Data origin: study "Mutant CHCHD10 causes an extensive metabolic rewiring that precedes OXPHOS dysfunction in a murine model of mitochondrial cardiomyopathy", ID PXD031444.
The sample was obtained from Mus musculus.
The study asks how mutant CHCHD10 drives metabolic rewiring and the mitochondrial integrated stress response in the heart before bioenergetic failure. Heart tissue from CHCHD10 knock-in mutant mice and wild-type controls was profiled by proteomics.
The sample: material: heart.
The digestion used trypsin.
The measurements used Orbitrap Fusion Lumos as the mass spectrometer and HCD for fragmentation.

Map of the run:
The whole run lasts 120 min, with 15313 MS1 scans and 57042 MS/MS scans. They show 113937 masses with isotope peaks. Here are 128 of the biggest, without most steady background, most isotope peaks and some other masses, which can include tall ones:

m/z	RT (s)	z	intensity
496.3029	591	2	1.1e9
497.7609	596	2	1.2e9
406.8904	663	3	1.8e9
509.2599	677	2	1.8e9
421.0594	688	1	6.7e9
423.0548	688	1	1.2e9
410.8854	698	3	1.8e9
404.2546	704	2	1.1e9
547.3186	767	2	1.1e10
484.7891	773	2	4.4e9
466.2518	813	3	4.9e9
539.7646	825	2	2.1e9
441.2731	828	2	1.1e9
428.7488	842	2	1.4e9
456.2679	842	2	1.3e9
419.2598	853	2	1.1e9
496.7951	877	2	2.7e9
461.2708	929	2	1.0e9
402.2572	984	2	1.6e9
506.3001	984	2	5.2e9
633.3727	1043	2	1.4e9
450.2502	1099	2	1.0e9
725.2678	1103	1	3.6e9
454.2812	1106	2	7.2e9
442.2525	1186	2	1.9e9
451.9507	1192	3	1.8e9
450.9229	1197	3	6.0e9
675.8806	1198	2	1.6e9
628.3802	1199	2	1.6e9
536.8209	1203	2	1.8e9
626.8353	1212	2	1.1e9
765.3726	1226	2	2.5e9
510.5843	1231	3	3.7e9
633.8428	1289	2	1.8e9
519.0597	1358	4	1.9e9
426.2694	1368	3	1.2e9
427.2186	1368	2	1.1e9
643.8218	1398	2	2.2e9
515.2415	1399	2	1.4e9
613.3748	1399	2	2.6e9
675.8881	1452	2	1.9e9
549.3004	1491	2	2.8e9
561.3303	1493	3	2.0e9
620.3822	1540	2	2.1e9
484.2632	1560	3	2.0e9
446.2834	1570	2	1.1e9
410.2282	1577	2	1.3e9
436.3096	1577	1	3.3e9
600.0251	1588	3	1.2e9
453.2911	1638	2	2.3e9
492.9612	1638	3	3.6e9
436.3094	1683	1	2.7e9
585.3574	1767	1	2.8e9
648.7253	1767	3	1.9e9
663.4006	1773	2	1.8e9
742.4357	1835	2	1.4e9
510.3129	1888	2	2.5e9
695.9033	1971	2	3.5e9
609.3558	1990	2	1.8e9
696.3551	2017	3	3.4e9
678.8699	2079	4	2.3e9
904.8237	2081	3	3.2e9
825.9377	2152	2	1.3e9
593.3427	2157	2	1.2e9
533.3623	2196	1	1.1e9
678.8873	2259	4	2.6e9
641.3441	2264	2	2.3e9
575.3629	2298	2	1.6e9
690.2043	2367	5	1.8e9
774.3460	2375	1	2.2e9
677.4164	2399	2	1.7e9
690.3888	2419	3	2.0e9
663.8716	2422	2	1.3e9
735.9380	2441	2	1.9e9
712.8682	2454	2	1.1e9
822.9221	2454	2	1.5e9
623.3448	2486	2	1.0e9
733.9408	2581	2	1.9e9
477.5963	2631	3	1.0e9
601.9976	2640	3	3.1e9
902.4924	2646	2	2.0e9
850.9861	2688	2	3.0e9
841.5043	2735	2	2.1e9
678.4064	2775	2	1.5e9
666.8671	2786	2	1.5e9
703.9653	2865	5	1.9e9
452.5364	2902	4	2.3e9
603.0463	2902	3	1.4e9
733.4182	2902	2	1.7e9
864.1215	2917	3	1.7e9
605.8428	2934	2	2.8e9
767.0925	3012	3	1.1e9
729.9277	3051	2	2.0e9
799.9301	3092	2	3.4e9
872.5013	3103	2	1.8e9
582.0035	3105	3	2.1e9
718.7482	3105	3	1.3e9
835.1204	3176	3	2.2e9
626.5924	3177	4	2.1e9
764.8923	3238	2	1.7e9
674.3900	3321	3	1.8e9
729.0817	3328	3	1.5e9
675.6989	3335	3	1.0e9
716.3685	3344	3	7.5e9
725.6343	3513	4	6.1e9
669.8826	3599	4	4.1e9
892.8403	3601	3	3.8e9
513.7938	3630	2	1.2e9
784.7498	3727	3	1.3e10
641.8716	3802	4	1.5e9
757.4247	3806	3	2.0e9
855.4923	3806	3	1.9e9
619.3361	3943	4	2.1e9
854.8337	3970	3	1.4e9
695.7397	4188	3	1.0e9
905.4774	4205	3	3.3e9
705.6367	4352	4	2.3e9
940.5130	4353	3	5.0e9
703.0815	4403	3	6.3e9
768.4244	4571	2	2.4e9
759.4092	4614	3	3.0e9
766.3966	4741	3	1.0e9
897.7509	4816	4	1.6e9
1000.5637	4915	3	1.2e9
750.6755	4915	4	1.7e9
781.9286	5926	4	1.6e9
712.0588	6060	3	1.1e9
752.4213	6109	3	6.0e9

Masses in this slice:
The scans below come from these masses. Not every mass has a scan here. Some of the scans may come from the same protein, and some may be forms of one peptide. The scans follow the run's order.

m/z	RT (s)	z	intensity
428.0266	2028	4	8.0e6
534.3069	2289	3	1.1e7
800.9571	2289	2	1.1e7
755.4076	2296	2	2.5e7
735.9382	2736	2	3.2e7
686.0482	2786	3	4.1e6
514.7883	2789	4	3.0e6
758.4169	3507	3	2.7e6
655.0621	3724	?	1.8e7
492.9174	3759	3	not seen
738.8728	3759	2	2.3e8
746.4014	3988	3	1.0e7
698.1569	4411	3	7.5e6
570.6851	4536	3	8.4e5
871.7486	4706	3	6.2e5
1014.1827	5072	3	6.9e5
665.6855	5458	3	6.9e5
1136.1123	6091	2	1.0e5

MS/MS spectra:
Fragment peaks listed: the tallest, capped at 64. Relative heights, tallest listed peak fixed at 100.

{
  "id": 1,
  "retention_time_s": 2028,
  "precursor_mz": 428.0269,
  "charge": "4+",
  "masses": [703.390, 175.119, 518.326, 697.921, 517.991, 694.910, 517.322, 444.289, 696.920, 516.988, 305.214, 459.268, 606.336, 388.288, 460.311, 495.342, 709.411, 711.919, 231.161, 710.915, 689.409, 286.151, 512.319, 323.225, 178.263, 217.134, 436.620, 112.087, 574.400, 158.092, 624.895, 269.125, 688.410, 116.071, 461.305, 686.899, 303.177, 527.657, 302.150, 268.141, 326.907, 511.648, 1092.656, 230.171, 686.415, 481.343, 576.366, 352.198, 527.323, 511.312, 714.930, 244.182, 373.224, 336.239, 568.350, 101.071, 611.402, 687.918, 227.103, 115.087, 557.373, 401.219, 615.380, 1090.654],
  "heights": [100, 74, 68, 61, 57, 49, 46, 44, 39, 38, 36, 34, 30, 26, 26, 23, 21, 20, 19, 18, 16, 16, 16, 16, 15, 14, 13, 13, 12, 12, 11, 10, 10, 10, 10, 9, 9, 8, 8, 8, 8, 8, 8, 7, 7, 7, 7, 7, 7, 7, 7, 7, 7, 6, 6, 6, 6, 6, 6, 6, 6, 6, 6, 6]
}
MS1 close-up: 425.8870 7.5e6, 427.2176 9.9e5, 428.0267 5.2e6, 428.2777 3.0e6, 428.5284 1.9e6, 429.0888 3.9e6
Peaks accounted for:
- 101.071: Q immonium
- 112.087: R-NH3 immonium
- 158.092: y_1-NH3
- 175.119: y_1
- 231.161: b_1++
- 286.151: y_2-NH3
- 302.150: int. PFG
- 303.177: y_2
- 305.214: intact tag
- 336.239: b_3+++
- 352.198: y_6++
- 401.219: int. PFGV
- 436.620: b_6+++
- 459.268: y_4
- 495.342: b_3-NH3++
- 557.373: b_2-NH3
- 568.350: y_7++
- 574.400: b_2
- 606.336: y_5
- 624.895: y_8++
- 703.390: y_6
ID: (tmtpro)-RLK(tmtpro)PFGVQR
Estimated confidence: 0.99

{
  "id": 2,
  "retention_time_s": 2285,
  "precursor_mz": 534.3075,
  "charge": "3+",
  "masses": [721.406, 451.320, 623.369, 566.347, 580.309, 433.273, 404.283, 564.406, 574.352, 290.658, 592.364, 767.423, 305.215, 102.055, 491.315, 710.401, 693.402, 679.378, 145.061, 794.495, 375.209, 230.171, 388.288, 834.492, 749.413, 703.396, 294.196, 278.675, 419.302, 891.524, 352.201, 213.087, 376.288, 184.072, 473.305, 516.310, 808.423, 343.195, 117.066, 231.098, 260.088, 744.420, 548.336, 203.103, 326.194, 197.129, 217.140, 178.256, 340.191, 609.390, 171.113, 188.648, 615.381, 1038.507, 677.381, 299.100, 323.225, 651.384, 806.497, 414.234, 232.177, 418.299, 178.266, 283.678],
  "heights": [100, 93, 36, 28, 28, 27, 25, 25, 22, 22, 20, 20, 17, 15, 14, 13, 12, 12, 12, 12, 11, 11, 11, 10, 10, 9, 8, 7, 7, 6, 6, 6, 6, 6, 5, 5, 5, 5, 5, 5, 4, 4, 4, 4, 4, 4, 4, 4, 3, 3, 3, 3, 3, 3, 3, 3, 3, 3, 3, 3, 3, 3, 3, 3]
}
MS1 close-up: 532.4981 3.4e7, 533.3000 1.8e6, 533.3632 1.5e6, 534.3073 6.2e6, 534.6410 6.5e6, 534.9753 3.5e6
Peaks accounted for:
- 102.055: E immonium
- 117.066: int. GS-CO
- 145.061: int. GS
- 171.113: int. LG
- 203.103: int. TE-CO
- 213.087: int. TE-H2O
- 231.098: int. TE
- 260.088: int. SGD
- 283.678: y_2++
- 305.215: intact tag
- 375.209: y_5-H2O++
- 376.288: a_1
- 404.283: b_1
- 451.320: y_1
- 473.305: b_2-H2O
- 491.315: b_2
- 548.336: y_2-H2O
- 566.347: y_2
- 574.352: b_3-H2O
- 592.364: b_3
- 623.369: y_3
- 703.396: b_4-H2O
- 710.401: y_4
- 721.406: b_4
- 749.413: y_5-H2O
- 767.423: y_5
- 806.497: a_5
- 834.492: b_5
ID: (tmtpro)-VSTELGSGDK(tmtpro)
Estimated confidence: 0.99
Probable second peptide in the scan: (tmtpro)-QM(ox)VETELK(tmtpro), charge 3, m/z 534.64; its peaks: y_2 564.406, b_2 580.309, b_3 679.378, y_4 794.495, b_4 808.423, b_6 1038.507

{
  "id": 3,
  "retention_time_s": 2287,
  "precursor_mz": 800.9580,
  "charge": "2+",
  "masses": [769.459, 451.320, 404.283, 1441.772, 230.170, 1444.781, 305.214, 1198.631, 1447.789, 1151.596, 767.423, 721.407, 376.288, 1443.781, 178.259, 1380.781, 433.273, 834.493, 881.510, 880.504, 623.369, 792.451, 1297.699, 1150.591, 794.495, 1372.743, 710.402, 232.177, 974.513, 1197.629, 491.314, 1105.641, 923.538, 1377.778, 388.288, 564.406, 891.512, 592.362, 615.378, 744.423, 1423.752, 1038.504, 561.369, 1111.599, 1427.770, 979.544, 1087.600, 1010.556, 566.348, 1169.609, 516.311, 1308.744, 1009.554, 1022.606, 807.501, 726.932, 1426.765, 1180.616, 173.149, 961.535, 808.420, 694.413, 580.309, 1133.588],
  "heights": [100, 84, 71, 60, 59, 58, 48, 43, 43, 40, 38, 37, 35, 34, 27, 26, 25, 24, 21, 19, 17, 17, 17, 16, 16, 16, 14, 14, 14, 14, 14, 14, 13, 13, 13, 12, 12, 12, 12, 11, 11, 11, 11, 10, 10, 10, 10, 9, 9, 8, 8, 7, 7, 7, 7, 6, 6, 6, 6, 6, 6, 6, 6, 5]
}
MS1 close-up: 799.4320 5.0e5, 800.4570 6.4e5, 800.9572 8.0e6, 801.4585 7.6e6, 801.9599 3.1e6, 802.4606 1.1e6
Same neutral mass as scan 2, at another charge and at about the same time. Shared peaks include that scan's b_3, b_4, b_5, y_1, y_2, y_3, y_4 and y_5.
Peaks accounted for:
- 305.214: intact tag
- 376.288: a_1
- 404.283: b_1
- 451.320: y_1
- 491.314: b_2
- 566.348: y_2
- 592.362: b_3
- 623.369: y_3
- 710.402: y_4
- 721.407: b_4
- 767.423: y_5
- 792.451: precursor-NH3++
- 834.493: b_5
- 880.504: y_6
- 881.510: y_6 isotope
- 891.512: b_6
- 1009.554: y_7
- 1150.591: b_9
- 1197.629: y_9
ID: (tmtpro)-VSTELGSGDK(tmtpro)
Estimated confidence: 0.99
Probable second peptide in the scan: (tmtpro)-QM(ox)VETELK(tmtpro), charge 2, m/z 801.46; its peaks: y_2 564.406, b_2 580.309, y_4 794.495, b_4 808.420, y_5 923.538, y_6 1022.606, b_6 1038.504, b_7 1151.596

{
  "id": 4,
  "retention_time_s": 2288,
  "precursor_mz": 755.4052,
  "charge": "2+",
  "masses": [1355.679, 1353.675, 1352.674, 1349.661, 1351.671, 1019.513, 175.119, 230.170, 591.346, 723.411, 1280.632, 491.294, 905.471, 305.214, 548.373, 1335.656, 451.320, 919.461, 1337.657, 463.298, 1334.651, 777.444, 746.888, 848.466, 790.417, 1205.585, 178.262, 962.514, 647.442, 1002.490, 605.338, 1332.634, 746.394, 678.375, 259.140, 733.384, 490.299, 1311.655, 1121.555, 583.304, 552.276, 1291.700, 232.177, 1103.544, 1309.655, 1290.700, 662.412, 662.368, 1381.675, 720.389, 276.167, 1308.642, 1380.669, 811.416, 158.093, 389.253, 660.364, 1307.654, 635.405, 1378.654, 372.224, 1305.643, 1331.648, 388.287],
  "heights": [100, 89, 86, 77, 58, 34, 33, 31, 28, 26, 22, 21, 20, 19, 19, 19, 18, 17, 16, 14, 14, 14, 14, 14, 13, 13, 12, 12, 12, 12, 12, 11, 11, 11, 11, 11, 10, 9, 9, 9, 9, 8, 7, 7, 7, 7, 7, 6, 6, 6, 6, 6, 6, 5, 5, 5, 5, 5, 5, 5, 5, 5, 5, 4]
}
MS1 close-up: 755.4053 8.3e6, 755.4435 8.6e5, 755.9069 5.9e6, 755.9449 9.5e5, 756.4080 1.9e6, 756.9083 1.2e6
Peaks accounted for:
- 158.093: y_1-NH3
- 175.119: y_1
- 259.140: y_2-NH3
- 276.167: y_2
- 305.214: intact tag
- 372.224: y_3-NH3
- 389.253: y_3
- 463.298: a_1
- 490.299: y_4
- 491.294: b_1
- 591.346: y_5
- 605.338: b_2
- 720.389: y_6
- 746.394: precursor-H2O++
- 746.888: precursor-NH3++
- 790.417: b_4
- 905.471: y_8
- 919.461: b_5
- 1002.490: b_6-H2O
- 1019.513: y_9
- 1103.544: b_7-H2O
- 1121.555: b_7
ID: (tmtpro)-WNGQETTLTR
Estimated confidence: 0.99

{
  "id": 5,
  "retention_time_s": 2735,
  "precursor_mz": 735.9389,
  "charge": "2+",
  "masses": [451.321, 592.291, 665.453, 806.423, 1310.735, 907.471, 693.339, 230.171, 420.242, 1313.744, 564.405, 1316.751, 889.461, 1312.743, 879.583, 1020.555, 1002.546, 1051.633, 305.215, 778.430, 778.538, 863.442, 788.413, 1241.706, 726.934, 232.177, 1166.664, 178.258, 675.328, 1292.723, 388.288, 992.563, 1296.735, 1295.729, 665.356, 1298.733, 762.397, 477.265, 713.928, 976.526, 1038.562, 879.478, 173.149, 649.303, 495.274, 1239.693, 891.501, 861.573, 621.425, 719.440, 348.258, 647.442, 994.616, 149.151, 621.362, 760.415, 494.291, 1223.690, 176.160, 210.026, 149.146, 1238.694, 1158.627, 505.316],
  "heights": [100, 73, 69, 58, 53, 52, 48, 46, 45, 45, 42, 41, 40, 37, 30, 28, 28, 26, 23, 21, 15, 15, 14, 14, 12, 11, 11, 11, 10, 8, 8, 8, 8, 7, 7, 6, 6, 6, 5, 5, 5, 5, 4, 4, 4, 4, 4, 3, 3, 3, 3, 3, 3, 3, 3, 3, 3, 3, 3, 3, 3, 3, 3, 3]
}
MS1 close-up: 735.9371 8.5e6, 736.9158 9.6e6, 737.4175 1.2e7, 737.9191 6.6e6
Peaks accounted for:
- 305.215: intact tag
- 420.242: b_1
- 451.321: y_1
- 477.265: b_2
- 564.405: y_2
- 592.291: b_3
- 647.442: y_3-H2O
- 665.453: y_3
- 675.328: b_4-H2O
- 693.339: b_4
- 726.934: precursor-H2O++
- 778.430: a_5
- 778.538: y_4
- 788.413: b_5-H2O
- 806.423: b_5
- 861.573: y_5-H2O
- 879.478: a_6
- 879.583: y_5
- 889.461: b_6-H2O
- 907.471: b_6
- 992.563: a_7
- 994.616: y_6
- 1002.546: b_7-H2O
- 1020.555: b_7
- 1051.633: y_7
ID: (tmtpro)-N(deam)GDTITIK(tmtpro)
Estimated confidence: 0.99

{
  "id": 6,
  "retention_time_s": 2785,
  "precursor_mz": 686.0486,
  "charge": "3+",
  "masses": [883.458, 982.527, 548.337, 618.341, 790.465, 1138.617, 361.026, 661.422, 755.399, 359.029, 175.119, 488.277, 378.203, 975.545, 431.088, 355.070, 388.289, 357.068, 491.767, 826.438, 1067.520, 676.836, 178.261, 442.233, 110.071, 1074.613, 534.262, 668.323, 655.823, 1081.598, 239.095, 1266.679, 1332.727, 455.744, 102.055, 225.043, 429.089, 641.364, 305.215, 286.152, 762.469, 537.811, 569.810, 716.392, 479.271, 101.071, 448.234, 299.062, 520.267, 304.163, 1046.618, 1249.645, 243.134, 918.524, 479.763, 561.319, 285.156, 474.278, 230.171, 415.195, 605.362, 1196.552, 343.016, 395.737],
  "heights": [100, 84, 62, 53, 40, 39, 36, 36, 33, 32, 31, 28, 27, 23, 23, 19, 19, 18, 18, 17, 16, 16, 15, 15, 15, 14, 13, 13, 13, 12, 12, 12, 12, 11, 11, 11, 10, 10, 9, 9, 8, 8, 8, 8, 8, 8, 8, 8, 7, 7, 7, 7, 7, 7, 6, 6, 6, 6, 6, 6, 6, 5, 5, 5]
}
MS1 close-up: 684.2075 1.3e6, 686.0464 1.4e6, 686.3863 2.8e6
Peaks accounted for:
- 101.071: Q immonium
- 102.055: E immonium
- 110.071: H immonium
- 175.119: y_1
- 243.134: int. LE
- 285.156: int. QGV
- 305.215: intact tag
- 378.203: y_6++
- 395.737: b_4++
- 442.233: y_8++
- 448.234: y_3
- 479.271: b_6-H2O++
- 479.763: b_6-NH3++
- 488.277: b_6++
- 491.767: y_9++
- 537.811: b_7++
- 548.337: b_2
- 561.319: y_4
- 569.810: y_11++
- 618.341: y_5
- 661.422: b_3
- 755.399: y_6
- 762.469: a_4
- 790.465: b_4
- 826.438: y_7
- 883.458: y_8
- 918.524: b_5
- 975.545: b_6
- 982.527: y_9
- 1046.618: a_7
- 1074.613: b_7
- 1081.598: y_10
- 1138.617: y_11
- 1249.645: y_12-NH3
- 1266.679: y_12
ID: K(tmtpro)DLEQGVVGAHGLLC(cam)R
Estimated confidence: 0.99

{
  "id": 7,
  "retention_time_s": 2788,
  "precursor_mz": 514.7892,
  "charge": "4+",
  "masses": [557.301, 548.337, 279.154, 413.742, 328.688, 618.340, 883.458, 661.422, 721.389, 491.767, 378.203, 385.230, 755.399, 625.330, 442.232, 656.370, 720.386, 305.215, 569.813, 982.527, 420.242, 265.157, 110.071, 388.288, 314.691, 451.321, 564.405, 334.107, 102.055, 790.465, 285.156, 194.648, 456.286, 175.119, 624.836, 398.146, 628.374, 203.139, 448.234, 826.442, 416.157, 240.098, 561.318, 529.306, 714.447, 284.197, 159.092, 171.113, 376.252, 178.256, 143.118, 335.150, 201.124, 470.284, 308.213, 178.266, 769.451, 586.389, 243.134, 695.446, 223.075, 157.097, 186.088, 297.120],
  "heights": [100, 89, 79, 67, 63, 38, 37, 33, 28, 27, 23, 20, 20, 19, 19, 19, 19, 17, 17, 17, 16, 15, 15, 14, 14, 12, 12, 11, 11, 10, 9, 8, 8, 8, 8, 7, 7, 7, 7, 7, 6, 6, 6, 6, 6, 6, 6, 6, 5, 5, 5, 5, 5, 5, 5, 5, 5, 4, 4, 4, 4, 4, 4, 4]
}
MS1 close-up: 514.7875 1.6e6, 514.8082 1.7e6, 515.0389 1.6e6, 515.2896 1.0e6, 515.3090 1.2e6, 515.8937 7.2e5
Same neutral mass as scan 6, in a different charge state and at about the same time. The peaks in common include that scan's y_6, y_6++, y_7, y_8, y_8++, y_9, y_9++ and y_11++.
Peaks accounted for:
- 102.055: E immonium
- 110.071: H immonium
- 175.119: y_1
- 284.197: int. GLL
- 285.156: int. QGV
- 305.215: intact tag
- 335.150: y_2
- 378.203: y_6++
- 442.232: y_8++
- 448.234: y_3
- 491.767: y_9++
- 548.337: b_2
- 561.318: y_4
- 569.813: y_11++
- 618.340: y_5
- 625.330: y_12-NH3++
- 661.422: b_3
- 755.399: y_6
- 790.465: b_4
- 826.442: y_7
- 883.458: y_8
- 982.527: y_9
ID: K(tmtpro)DLEQGVVGAHGLLC(cam)R
Estimated confidence: 0.99

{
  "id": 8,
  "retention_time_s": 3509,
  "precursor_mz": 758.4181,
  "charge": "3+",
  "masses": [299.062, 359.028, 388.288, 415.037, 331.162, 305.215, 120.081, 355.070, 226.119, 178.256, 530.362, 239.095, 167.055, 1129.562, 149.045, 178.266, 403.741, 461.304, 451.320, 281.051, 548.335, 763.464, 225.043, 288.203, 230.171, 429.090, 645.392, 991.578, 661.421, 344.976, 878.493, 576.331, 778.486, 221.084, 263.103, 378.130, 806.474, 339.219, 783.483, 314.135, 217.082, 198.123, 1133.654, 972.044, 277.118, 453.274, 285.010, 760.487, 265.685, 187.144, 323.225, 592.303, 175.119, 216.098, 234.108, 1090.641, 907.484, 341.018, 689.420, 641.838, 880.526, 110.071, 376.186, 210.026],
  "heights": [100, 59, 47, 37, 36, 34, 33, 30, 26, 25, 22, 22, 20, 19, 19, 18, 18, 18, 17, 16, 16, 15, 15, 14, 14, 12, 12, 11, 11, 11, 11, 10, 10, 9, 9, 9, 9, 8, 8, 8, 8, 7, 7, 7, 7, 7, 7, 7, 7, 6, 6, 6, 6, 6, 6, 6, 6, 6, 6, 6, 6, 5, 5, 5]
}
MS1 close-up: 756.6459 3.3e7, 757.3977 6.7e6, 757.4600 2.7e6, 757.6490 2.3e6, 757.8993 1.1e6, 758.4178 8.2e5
Peaks accounted for:
- 120.081: F immonium
- 216.098: y_2-H2O
- 217.082: y_2-NH3
- 234.108: y_2
- 263.103: b_2
- 305.215: intact tag
- 314.135: y_3-NH3
- 331.162: y_3
- 378.130: b_3
- 592.303: b_7++
- 641.838: b_8++
- 763.464: y_4
- 878.493: y_5
- 907.484: b_5
- 972.044: b_11++
- 991.578: y_6
- 1090.641: y_7
ID: FDDPK(tmtpro)FEVIDK(tmtpro)PQS
Estimated confidence: 0.99

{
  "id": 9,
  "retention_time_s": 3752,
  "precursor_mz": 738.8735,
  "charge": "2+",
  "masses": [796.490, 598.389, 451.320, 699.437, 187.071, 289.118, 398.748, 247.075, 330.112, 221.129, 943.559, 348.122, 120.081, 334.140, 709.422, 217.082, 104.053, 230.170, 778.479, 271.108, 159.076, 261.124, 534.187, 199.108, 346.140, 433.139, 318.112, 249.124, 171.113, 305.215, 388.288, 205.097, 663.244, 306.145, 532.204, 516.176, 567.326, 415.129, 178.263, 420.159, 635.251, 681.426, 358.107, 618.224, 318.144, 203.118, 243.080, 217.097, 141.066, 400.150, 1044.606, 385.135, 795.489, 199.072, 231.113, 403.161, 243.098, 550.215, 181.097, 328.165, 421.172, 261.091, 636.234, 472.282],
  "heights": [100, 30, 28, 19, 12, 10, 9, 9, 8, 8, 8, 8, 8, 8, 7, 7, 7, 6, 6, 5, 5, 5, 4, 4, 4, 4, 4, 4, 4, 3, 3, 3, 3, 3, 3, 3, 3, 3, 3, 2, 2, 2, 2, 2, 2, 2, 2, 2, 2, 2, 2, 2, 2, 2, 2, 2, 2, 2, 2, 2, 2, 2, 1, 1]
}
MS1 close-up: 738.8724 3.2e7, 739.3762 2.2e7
Peaks accounted for:
- 104.053: M immonium
- 120.081: F immonium
- 159.076: a_2
- 171.113: int. PT-CO
- 181.097: int. PT-H2O
- 187.071: b_2
- 199.072: int. DT-H2O
- 199.108: int. PT
- 217.082: int. DT
- 221.129: int. TF-CO
- 231.113: int. TF-H2O
- 243.080: int. EM-H2O
- 247.075: int. MD
- 249.124: int. TF
- 261.091: int. EM
- 305.215: intact tag
- 318.112: b_3
- 330.112: int. MDT-H2O
- 348.122: int. MDT
- 415.129: b_4-H2O
- 433.139: b_4
- 451.320: y_1
- 472.282: y_5++
- 516.176: b_5-H2O
- 534.187: b_5
- 598.389: y_2
- 663.244: b_6-H2O
- 681.426: y_3-H2O
- 699.437: y_3
- 778.479: y_4-H2O
- 796.490: y_4
- 943.559: y_5
- 1044.606: y_6
ID: GEMDTFPTFK(tmtpro)
Estimated confidence: 0.99

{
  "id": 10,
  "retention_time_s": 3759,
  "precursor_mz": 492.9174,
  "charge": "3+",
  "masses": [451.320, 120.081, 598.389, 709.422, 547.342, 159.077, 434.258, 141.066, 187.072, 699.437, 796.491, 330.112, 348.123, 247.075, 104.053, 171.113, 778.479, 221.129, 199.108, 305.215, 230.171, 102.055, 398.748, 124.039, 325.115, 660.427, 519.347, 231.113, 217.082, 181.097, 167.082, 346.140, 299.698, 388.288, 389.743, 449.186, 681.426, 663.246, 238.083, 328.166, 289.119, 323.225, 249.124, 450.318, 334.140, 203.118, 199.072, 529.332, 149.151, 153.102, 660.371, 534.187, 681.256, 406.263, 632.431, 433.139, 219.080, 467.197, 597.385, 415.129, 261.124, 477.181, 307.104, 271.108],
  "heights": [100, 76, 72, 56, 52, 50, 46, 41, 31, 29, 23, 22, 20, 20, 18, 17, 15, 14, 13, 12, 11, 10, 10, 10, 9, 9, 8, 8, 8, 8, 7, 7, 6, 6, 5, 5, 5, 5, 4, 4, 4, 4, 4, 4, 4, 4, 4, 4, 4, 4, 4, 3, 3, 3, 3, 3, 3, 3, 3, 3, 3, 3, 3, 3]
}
Same neutral mass as scan 9, at another charge and at about the same time. Shared peaks include that scan's b_2, b_4, b_5, y_1, y_2, y_3 and y_4.
Peaks accounted for:
- 102.055: E immonium
- 104.053: M immonium
- 120.081: F immonium
- 159.077: a_2
- 171.113: int. PT-CO
- 181.097: int. PT-H2O
- 187.072: b_2
- 199.072: int. DT-H2O
- 199.108: int. PT
- 217.082: int. DT
- 219.080: int. MD-CO
- 221.129: int. TF-CO
- 231.113: int. TF-H2O
- 247.075: int. MD
- 249.124: int. TF
- 299.698: y_2++
- 305.215: intact tag
- 330.112: int. MDT-H2O
- 348.123: int. MDT
- 389.743: y_4-H2O++
- 398.748: y_4++
- 415.129: b_4-H2O
- 433.139: b_4
- 451.320: y_1
- 534.187: b_5
- 598.389: y_2
- 663.246: b_6-H2O
- 681.256: b_6
- 681.426: y_3-H2O
- 699.437: y_3
- 778.479: y_4-H2O
- 796.491: y_4
ID: GEMDTFPTFK(tmtpro)
Estimated confidence: 0.99

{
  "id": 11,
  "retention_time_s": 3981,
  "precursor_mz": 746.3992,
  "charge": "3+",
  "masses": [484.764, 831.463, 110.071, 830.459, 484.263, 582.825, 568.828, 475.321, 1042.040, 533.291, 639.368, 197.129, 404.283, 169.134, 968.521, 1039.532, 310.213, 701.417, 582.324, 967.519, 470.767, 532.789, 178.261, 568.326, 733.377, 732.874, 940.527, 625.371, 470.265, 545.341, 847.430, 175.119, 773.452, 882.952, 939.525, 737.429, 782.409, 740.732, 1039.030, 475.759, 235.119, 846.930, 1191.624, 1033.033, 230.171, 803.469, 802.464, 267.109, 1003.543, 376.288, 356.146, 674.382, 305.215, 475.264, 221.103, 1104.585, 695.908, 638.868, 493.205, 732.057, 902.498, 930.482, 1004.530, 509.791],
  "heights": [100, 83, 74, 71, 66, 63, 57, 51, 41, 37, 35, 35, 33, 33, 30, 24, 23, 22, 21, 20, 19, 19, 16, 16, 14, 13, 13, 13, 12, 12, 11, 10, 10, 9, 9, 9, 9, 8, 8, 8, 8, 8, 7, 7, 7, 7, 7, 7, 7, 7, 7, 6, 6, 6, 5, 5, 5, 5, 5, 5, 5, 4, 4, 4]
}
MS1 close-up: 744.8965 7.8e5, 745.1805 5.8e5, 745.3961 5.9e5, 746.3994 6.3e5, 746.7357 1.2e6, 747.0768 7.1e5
Peaks accounted for:
- 175.119: y_1
- 305.215: intact tag
- 545.341: y_5
- 674.382: y_6
- 732.874: b_10++
- 733.377: b_10++ isotope
- 740.732: precursor-NH3+++
- 773.452: y_7
- 782.409: b_11++
- 846.930: b_12++
- 847.430: b_12++ isotope
- 902.498: y_8
- 930.482: b_5-NH3
- 1003.543: y_9
- 1104.585: y_10
- 1191.624: y_11
ID: (tmtpro)-WRGENVSTTEVEAVLSR
Estimated confidence: 0.90

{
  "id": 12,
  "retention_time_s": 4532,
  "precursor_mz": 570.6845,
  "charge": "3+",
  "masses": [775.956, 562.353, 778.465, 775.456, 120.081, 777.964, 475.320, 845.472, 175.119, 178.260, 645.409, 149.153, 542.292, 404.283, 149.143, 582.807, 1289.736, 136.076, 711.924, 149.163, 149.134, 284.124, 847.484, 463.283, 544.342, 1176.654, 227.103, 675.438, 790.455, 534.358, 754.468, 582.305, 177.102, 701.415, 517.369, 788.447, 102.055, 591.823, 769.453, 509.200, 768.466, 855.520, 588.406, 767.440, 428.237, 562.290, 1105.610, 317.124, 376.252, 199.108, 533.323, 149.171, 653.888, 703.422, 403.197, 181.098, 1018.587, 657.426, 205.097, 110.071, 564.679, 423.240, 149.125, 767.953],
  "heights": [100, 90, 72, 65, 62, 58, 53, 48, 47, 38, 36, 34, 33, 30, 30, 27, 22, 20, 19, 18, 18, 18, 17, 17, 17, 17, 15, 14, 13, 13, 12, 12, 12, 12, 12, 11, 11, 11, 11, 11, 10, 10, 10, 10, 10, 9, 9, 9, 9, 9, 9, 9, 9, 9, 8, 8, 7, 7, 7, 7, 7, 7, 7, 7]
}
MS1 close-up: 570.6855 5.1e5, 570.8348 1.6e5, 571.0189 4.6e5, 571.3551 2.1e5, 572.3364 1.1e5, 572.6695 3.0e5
Peaks accounted for:
- 120.081: F immonium
- 136.076: Y immonium
- 175.119: y_1
- 404.283: b_1
- 517.369: b_2
- 533.323: b_7++
- 564.679: precursor-H2O+++
- 588.406: b_3
- 645.409: y_5
- 653.888: y_11++
- 657.426: b_4-H2O
- 675.438: b_4
- 703.422: b_10-NH3++
- 711.924: b_10++
- 768.466: b_11++
- 855.520: y_7-NH3
- 1018.587: y_8-NH3
- 1105.610: y_9-NH3
- 1176.654: y_10-NH3
- 1289.736: y_11-NH3
ID: (tmtpro)-VLASYARPIFLR
Estimated confidence: 0.99

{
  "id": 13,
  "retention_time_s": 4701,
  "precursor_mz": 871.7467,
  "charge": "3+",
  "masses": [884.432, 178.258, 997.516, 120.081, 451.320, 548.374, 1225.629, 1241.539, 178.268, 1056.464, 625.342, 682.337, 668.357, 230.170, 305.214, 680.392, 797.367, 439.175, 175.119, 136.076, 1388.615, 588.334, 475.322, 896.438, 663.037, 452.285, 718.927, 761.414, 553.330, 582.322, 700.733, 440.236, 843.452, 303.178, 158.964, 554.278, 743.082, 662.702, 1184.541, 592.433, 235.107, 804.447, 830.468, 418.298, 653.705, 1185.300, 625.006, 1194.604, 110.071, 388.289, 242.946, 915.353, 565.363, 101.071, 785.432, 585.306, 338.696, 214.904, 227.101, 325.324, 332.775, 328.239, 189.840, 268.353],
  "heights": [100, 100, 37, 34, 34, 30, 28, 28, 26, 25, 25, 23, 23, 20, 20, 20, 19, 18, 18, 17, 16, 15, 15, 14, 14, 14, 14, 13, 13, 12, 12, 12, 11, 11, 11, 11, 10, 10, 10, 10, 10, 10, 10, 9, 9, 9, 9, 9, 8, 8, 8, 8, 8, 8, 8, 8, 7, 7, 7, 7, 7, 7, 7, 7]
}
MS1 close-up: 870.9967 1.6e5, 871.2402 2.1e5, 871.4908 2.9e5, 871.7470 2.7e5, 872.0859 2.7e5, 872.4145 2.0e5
Peaks accounted for:
- 101.071: Q immonium
- 110.071: H immonium
- 120.081: F immonium
- 175.119: y_1
- 303.178: y_2
- 305.214: intact tag
- 440.236: y_3
- 452.285: b_1
- 553.330: b_2
- 554.278: y_4
- 668.357: b_3
- 682.337: y_5
- 797.367: y_6
- 884.432: b_5
- 896.438: y_7
- 997.516: b_6
- 1056.464: y_8
- 1225.629: b_8
- 1241.539: y_10
- 1388.615: y_11
ID: (tmtpro)-FTDTDLLDFGQC(cam)VDQNHQR
Estimated confidence: 0.99

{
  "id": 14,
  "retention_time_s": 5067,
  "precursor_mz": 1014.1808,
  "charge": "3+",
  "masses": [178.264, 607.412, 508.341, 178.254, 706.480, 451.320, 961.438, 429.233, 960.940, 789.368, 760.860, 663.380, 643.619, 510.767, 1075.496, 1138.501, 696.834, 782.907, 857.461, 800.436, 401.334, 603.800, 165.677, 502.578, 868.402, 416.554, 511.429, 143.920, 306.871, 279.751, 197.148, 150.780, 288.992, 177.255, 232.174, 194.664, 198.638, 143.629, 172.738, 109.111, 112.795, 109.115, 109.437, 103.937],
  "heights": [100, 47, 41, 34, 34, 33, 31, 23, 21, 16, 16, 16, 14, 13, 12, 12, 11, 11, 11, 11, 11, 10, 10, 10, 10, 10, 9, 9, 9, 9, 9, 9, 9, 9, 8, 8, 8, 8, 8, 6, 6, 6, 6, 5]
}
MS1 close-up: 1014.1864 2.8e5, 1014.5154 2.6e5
Peaks accounted for:
- 429.233: b_6++
- 451.320: y_1
- 508.341: y_2
- 510.767: b_7++
- 603.800: b_9++
- 607.412: y_3
- 663.380: b_4
- 706.480: y_4
- 760.860: b_13++
- 789.368: b_14++
- 800.436: b_5
- 857.461: b_6
- 960.940: b_17++
- 961.438: b_17++ isotope
ID: (tmtpro)-GPFGHGYGEGAGEGIDDVEWVVGK(tmtpro)
Estimated confidence: 0.99

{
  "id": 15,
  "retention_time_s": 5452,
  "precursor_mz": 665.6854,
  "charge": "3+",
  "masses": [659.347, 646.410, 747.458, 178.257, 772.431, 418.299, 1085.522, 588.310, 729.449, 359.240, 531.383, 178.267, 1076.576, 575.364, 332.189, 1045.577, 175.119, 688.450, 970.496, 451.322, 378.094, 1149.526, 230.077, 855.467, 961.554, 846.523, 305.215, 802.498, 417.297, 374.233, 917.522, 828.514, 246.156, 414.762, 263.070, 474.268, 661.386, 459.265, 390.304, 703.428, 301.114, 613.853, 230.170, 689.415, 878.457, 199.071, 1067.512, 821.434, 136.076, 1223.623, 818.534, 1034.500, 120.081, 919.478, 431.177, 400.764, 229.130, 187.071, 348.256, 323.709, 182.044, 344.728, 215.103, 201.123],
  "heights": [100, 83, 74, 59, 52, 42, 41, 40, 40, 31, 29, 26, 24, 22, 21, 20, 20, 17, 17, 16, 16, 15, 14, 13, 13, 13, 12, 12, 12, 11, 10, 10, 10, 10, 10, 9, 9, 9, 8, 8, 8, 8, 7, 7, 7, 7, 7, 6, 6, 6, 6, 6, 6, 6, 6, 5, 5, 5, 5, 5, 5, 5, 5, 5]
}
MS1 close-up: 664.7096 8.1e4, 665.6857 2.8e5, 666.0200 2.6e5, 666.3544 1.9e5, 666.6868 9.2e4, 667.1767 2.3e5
Peaks accounted for:
- 175.119: y_1
- 201.123: int. TV
- 215.103: int. VD
- 229.130: y_2-NH3
- 230.077: int. ND
- 246.156: y_2
- 263.070: int. DM(ox)
- 301.114: int. AND
- 305.215: intact tag
- 359.240: y_3
- 378.094: int. DDM(ox)
- 390.304: a_1
- 418.299: b_1
- 431.177: int. DTVD
- 474.268: y_4
- 531.383: b_2
- 588.310: y_5
- 646.410: b_3
- 659.347: y_6
- 729.449: b_4-H2O
- 747.458: b_4
- 772.431: y_7
- 818.534: a_5
- 828.514: b_5-H2O
- 846.523: b_5
- 855.467: y_8-CH4SO
- 961.554: b_6
- 970.496: y_9-CH4SO
- 1034.500: y_9
- 1076.576: b_7
- 1085.522: y_10-CH4SO
- 1149.526: y_10
- 1223.623: b_8
ID: (tmtpro)-LLDTVDDM(ox)LANDIAR
Estimated confidence: 0.99

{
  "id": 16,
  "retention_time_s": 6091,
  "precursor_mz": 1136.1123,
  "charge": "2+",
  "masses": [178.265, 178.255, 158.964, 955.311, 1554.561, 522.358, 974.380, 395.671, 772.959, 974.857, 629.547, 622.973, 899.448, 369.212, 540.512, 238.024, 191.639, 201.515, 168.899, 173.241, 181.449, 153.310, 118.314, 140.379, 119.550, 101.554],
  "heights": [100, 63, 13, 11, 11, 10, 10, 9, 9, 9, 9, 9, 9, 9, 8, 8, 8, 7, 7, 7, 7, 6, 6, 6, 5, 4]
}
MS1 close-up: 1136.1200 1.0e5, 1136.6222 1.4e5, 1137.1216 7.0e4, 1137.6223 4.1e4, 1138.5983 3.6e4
Peaks accounted for: none
ID: not identified

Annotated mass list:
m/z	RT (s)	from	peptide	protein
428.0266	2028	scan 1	(tmtpro)-RLK(tmtpro)PFGVQR	Grhpr
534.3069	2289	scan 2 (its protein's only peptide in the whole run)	(tmtpro)-VSTELGSGDK(tmtpro)	Lzic (rests on one peptide)
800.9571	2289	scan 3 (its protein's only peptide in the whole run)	(tmtpro)-VSTELGSGDK(tmtpro)	Lzic (rests on one peptide)
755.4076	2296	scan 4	(tmtpro)-WNGQETTLTR	Fabp3
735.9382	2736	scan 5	(tmtpro)-N(deam)GDTITIK(tmtpro)	Fabp3
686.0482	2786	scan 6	K(tmtpro)DLEQGVVGAHGLLC(cam)R	Grhpr
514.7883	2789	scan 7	K(tmtpro)DLEQGVVGAHGLLC(cam)R	Grhpr
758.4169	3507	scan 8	FDDPK(tmtpro)FEVIDK(tmtpro)PQS	Atp5pf
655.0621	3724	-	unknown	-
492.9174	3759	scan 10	GEMDTFPTFK(tmtpro)	Atp5pf
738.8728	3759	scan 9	GEMDTFPTFK(tmtpro)	Atp5pf
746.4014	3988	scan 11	(tmtpro)-WRGENVSTTEVEAVLSR	Slc27a1
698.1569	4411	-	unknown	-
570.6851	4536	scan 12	(tmtpro)-VLASYARPIFLR	Slc27a1
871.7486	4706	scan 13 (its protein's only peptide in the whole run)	(tmtpro)-FTDTDLLDFGQC(cam)VDQNHQR	Npl (rests on one peptide)
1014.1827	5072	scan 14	(tmtpro)-GPFGHGYGEGAGEGIDDVEWVVGK(tmtpro)	Ehd1
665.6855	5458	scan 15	(tmtpro)-LLDTVDDM(ox)LANDIAR	Ehd1
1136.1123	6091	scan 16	unknown	-

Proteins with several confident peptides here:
- Scans 1, 6 and 7: 2 peptides of Glyoxylate reductase/hydroxypyruvate reductase (Grhpr, Q91Z53). These scans cover residues 43-58 and 171-179 of its 328 residues.
- Scans 4 and 5: 2 peptides of Fatty acid-binding protein, heart (Fabp3, P11404). These scans cover residues 46-53 and 98-107 of its 133 residues.
- Scans 8, 9 and 10: 2 peptides of ATP synthase peripheral stalk subunit F6, mitochondrial (Atp5pf, P97450). These scans cover residues 85-108 of its 108 residues.
- Scans 11 and 12: 2 peptides of Long-chain fatty acid transport protein 1 (Slc27a1, Q60714). These scans cover residues 514-530 and 575-586 of its 646 residues.
- Scans 14 and 15: 2 peptides of EH domain-containing protein 1 (Ehd1, Q9WVK4). These scans cover residues 378-392 and 420-443 of its 534 residues.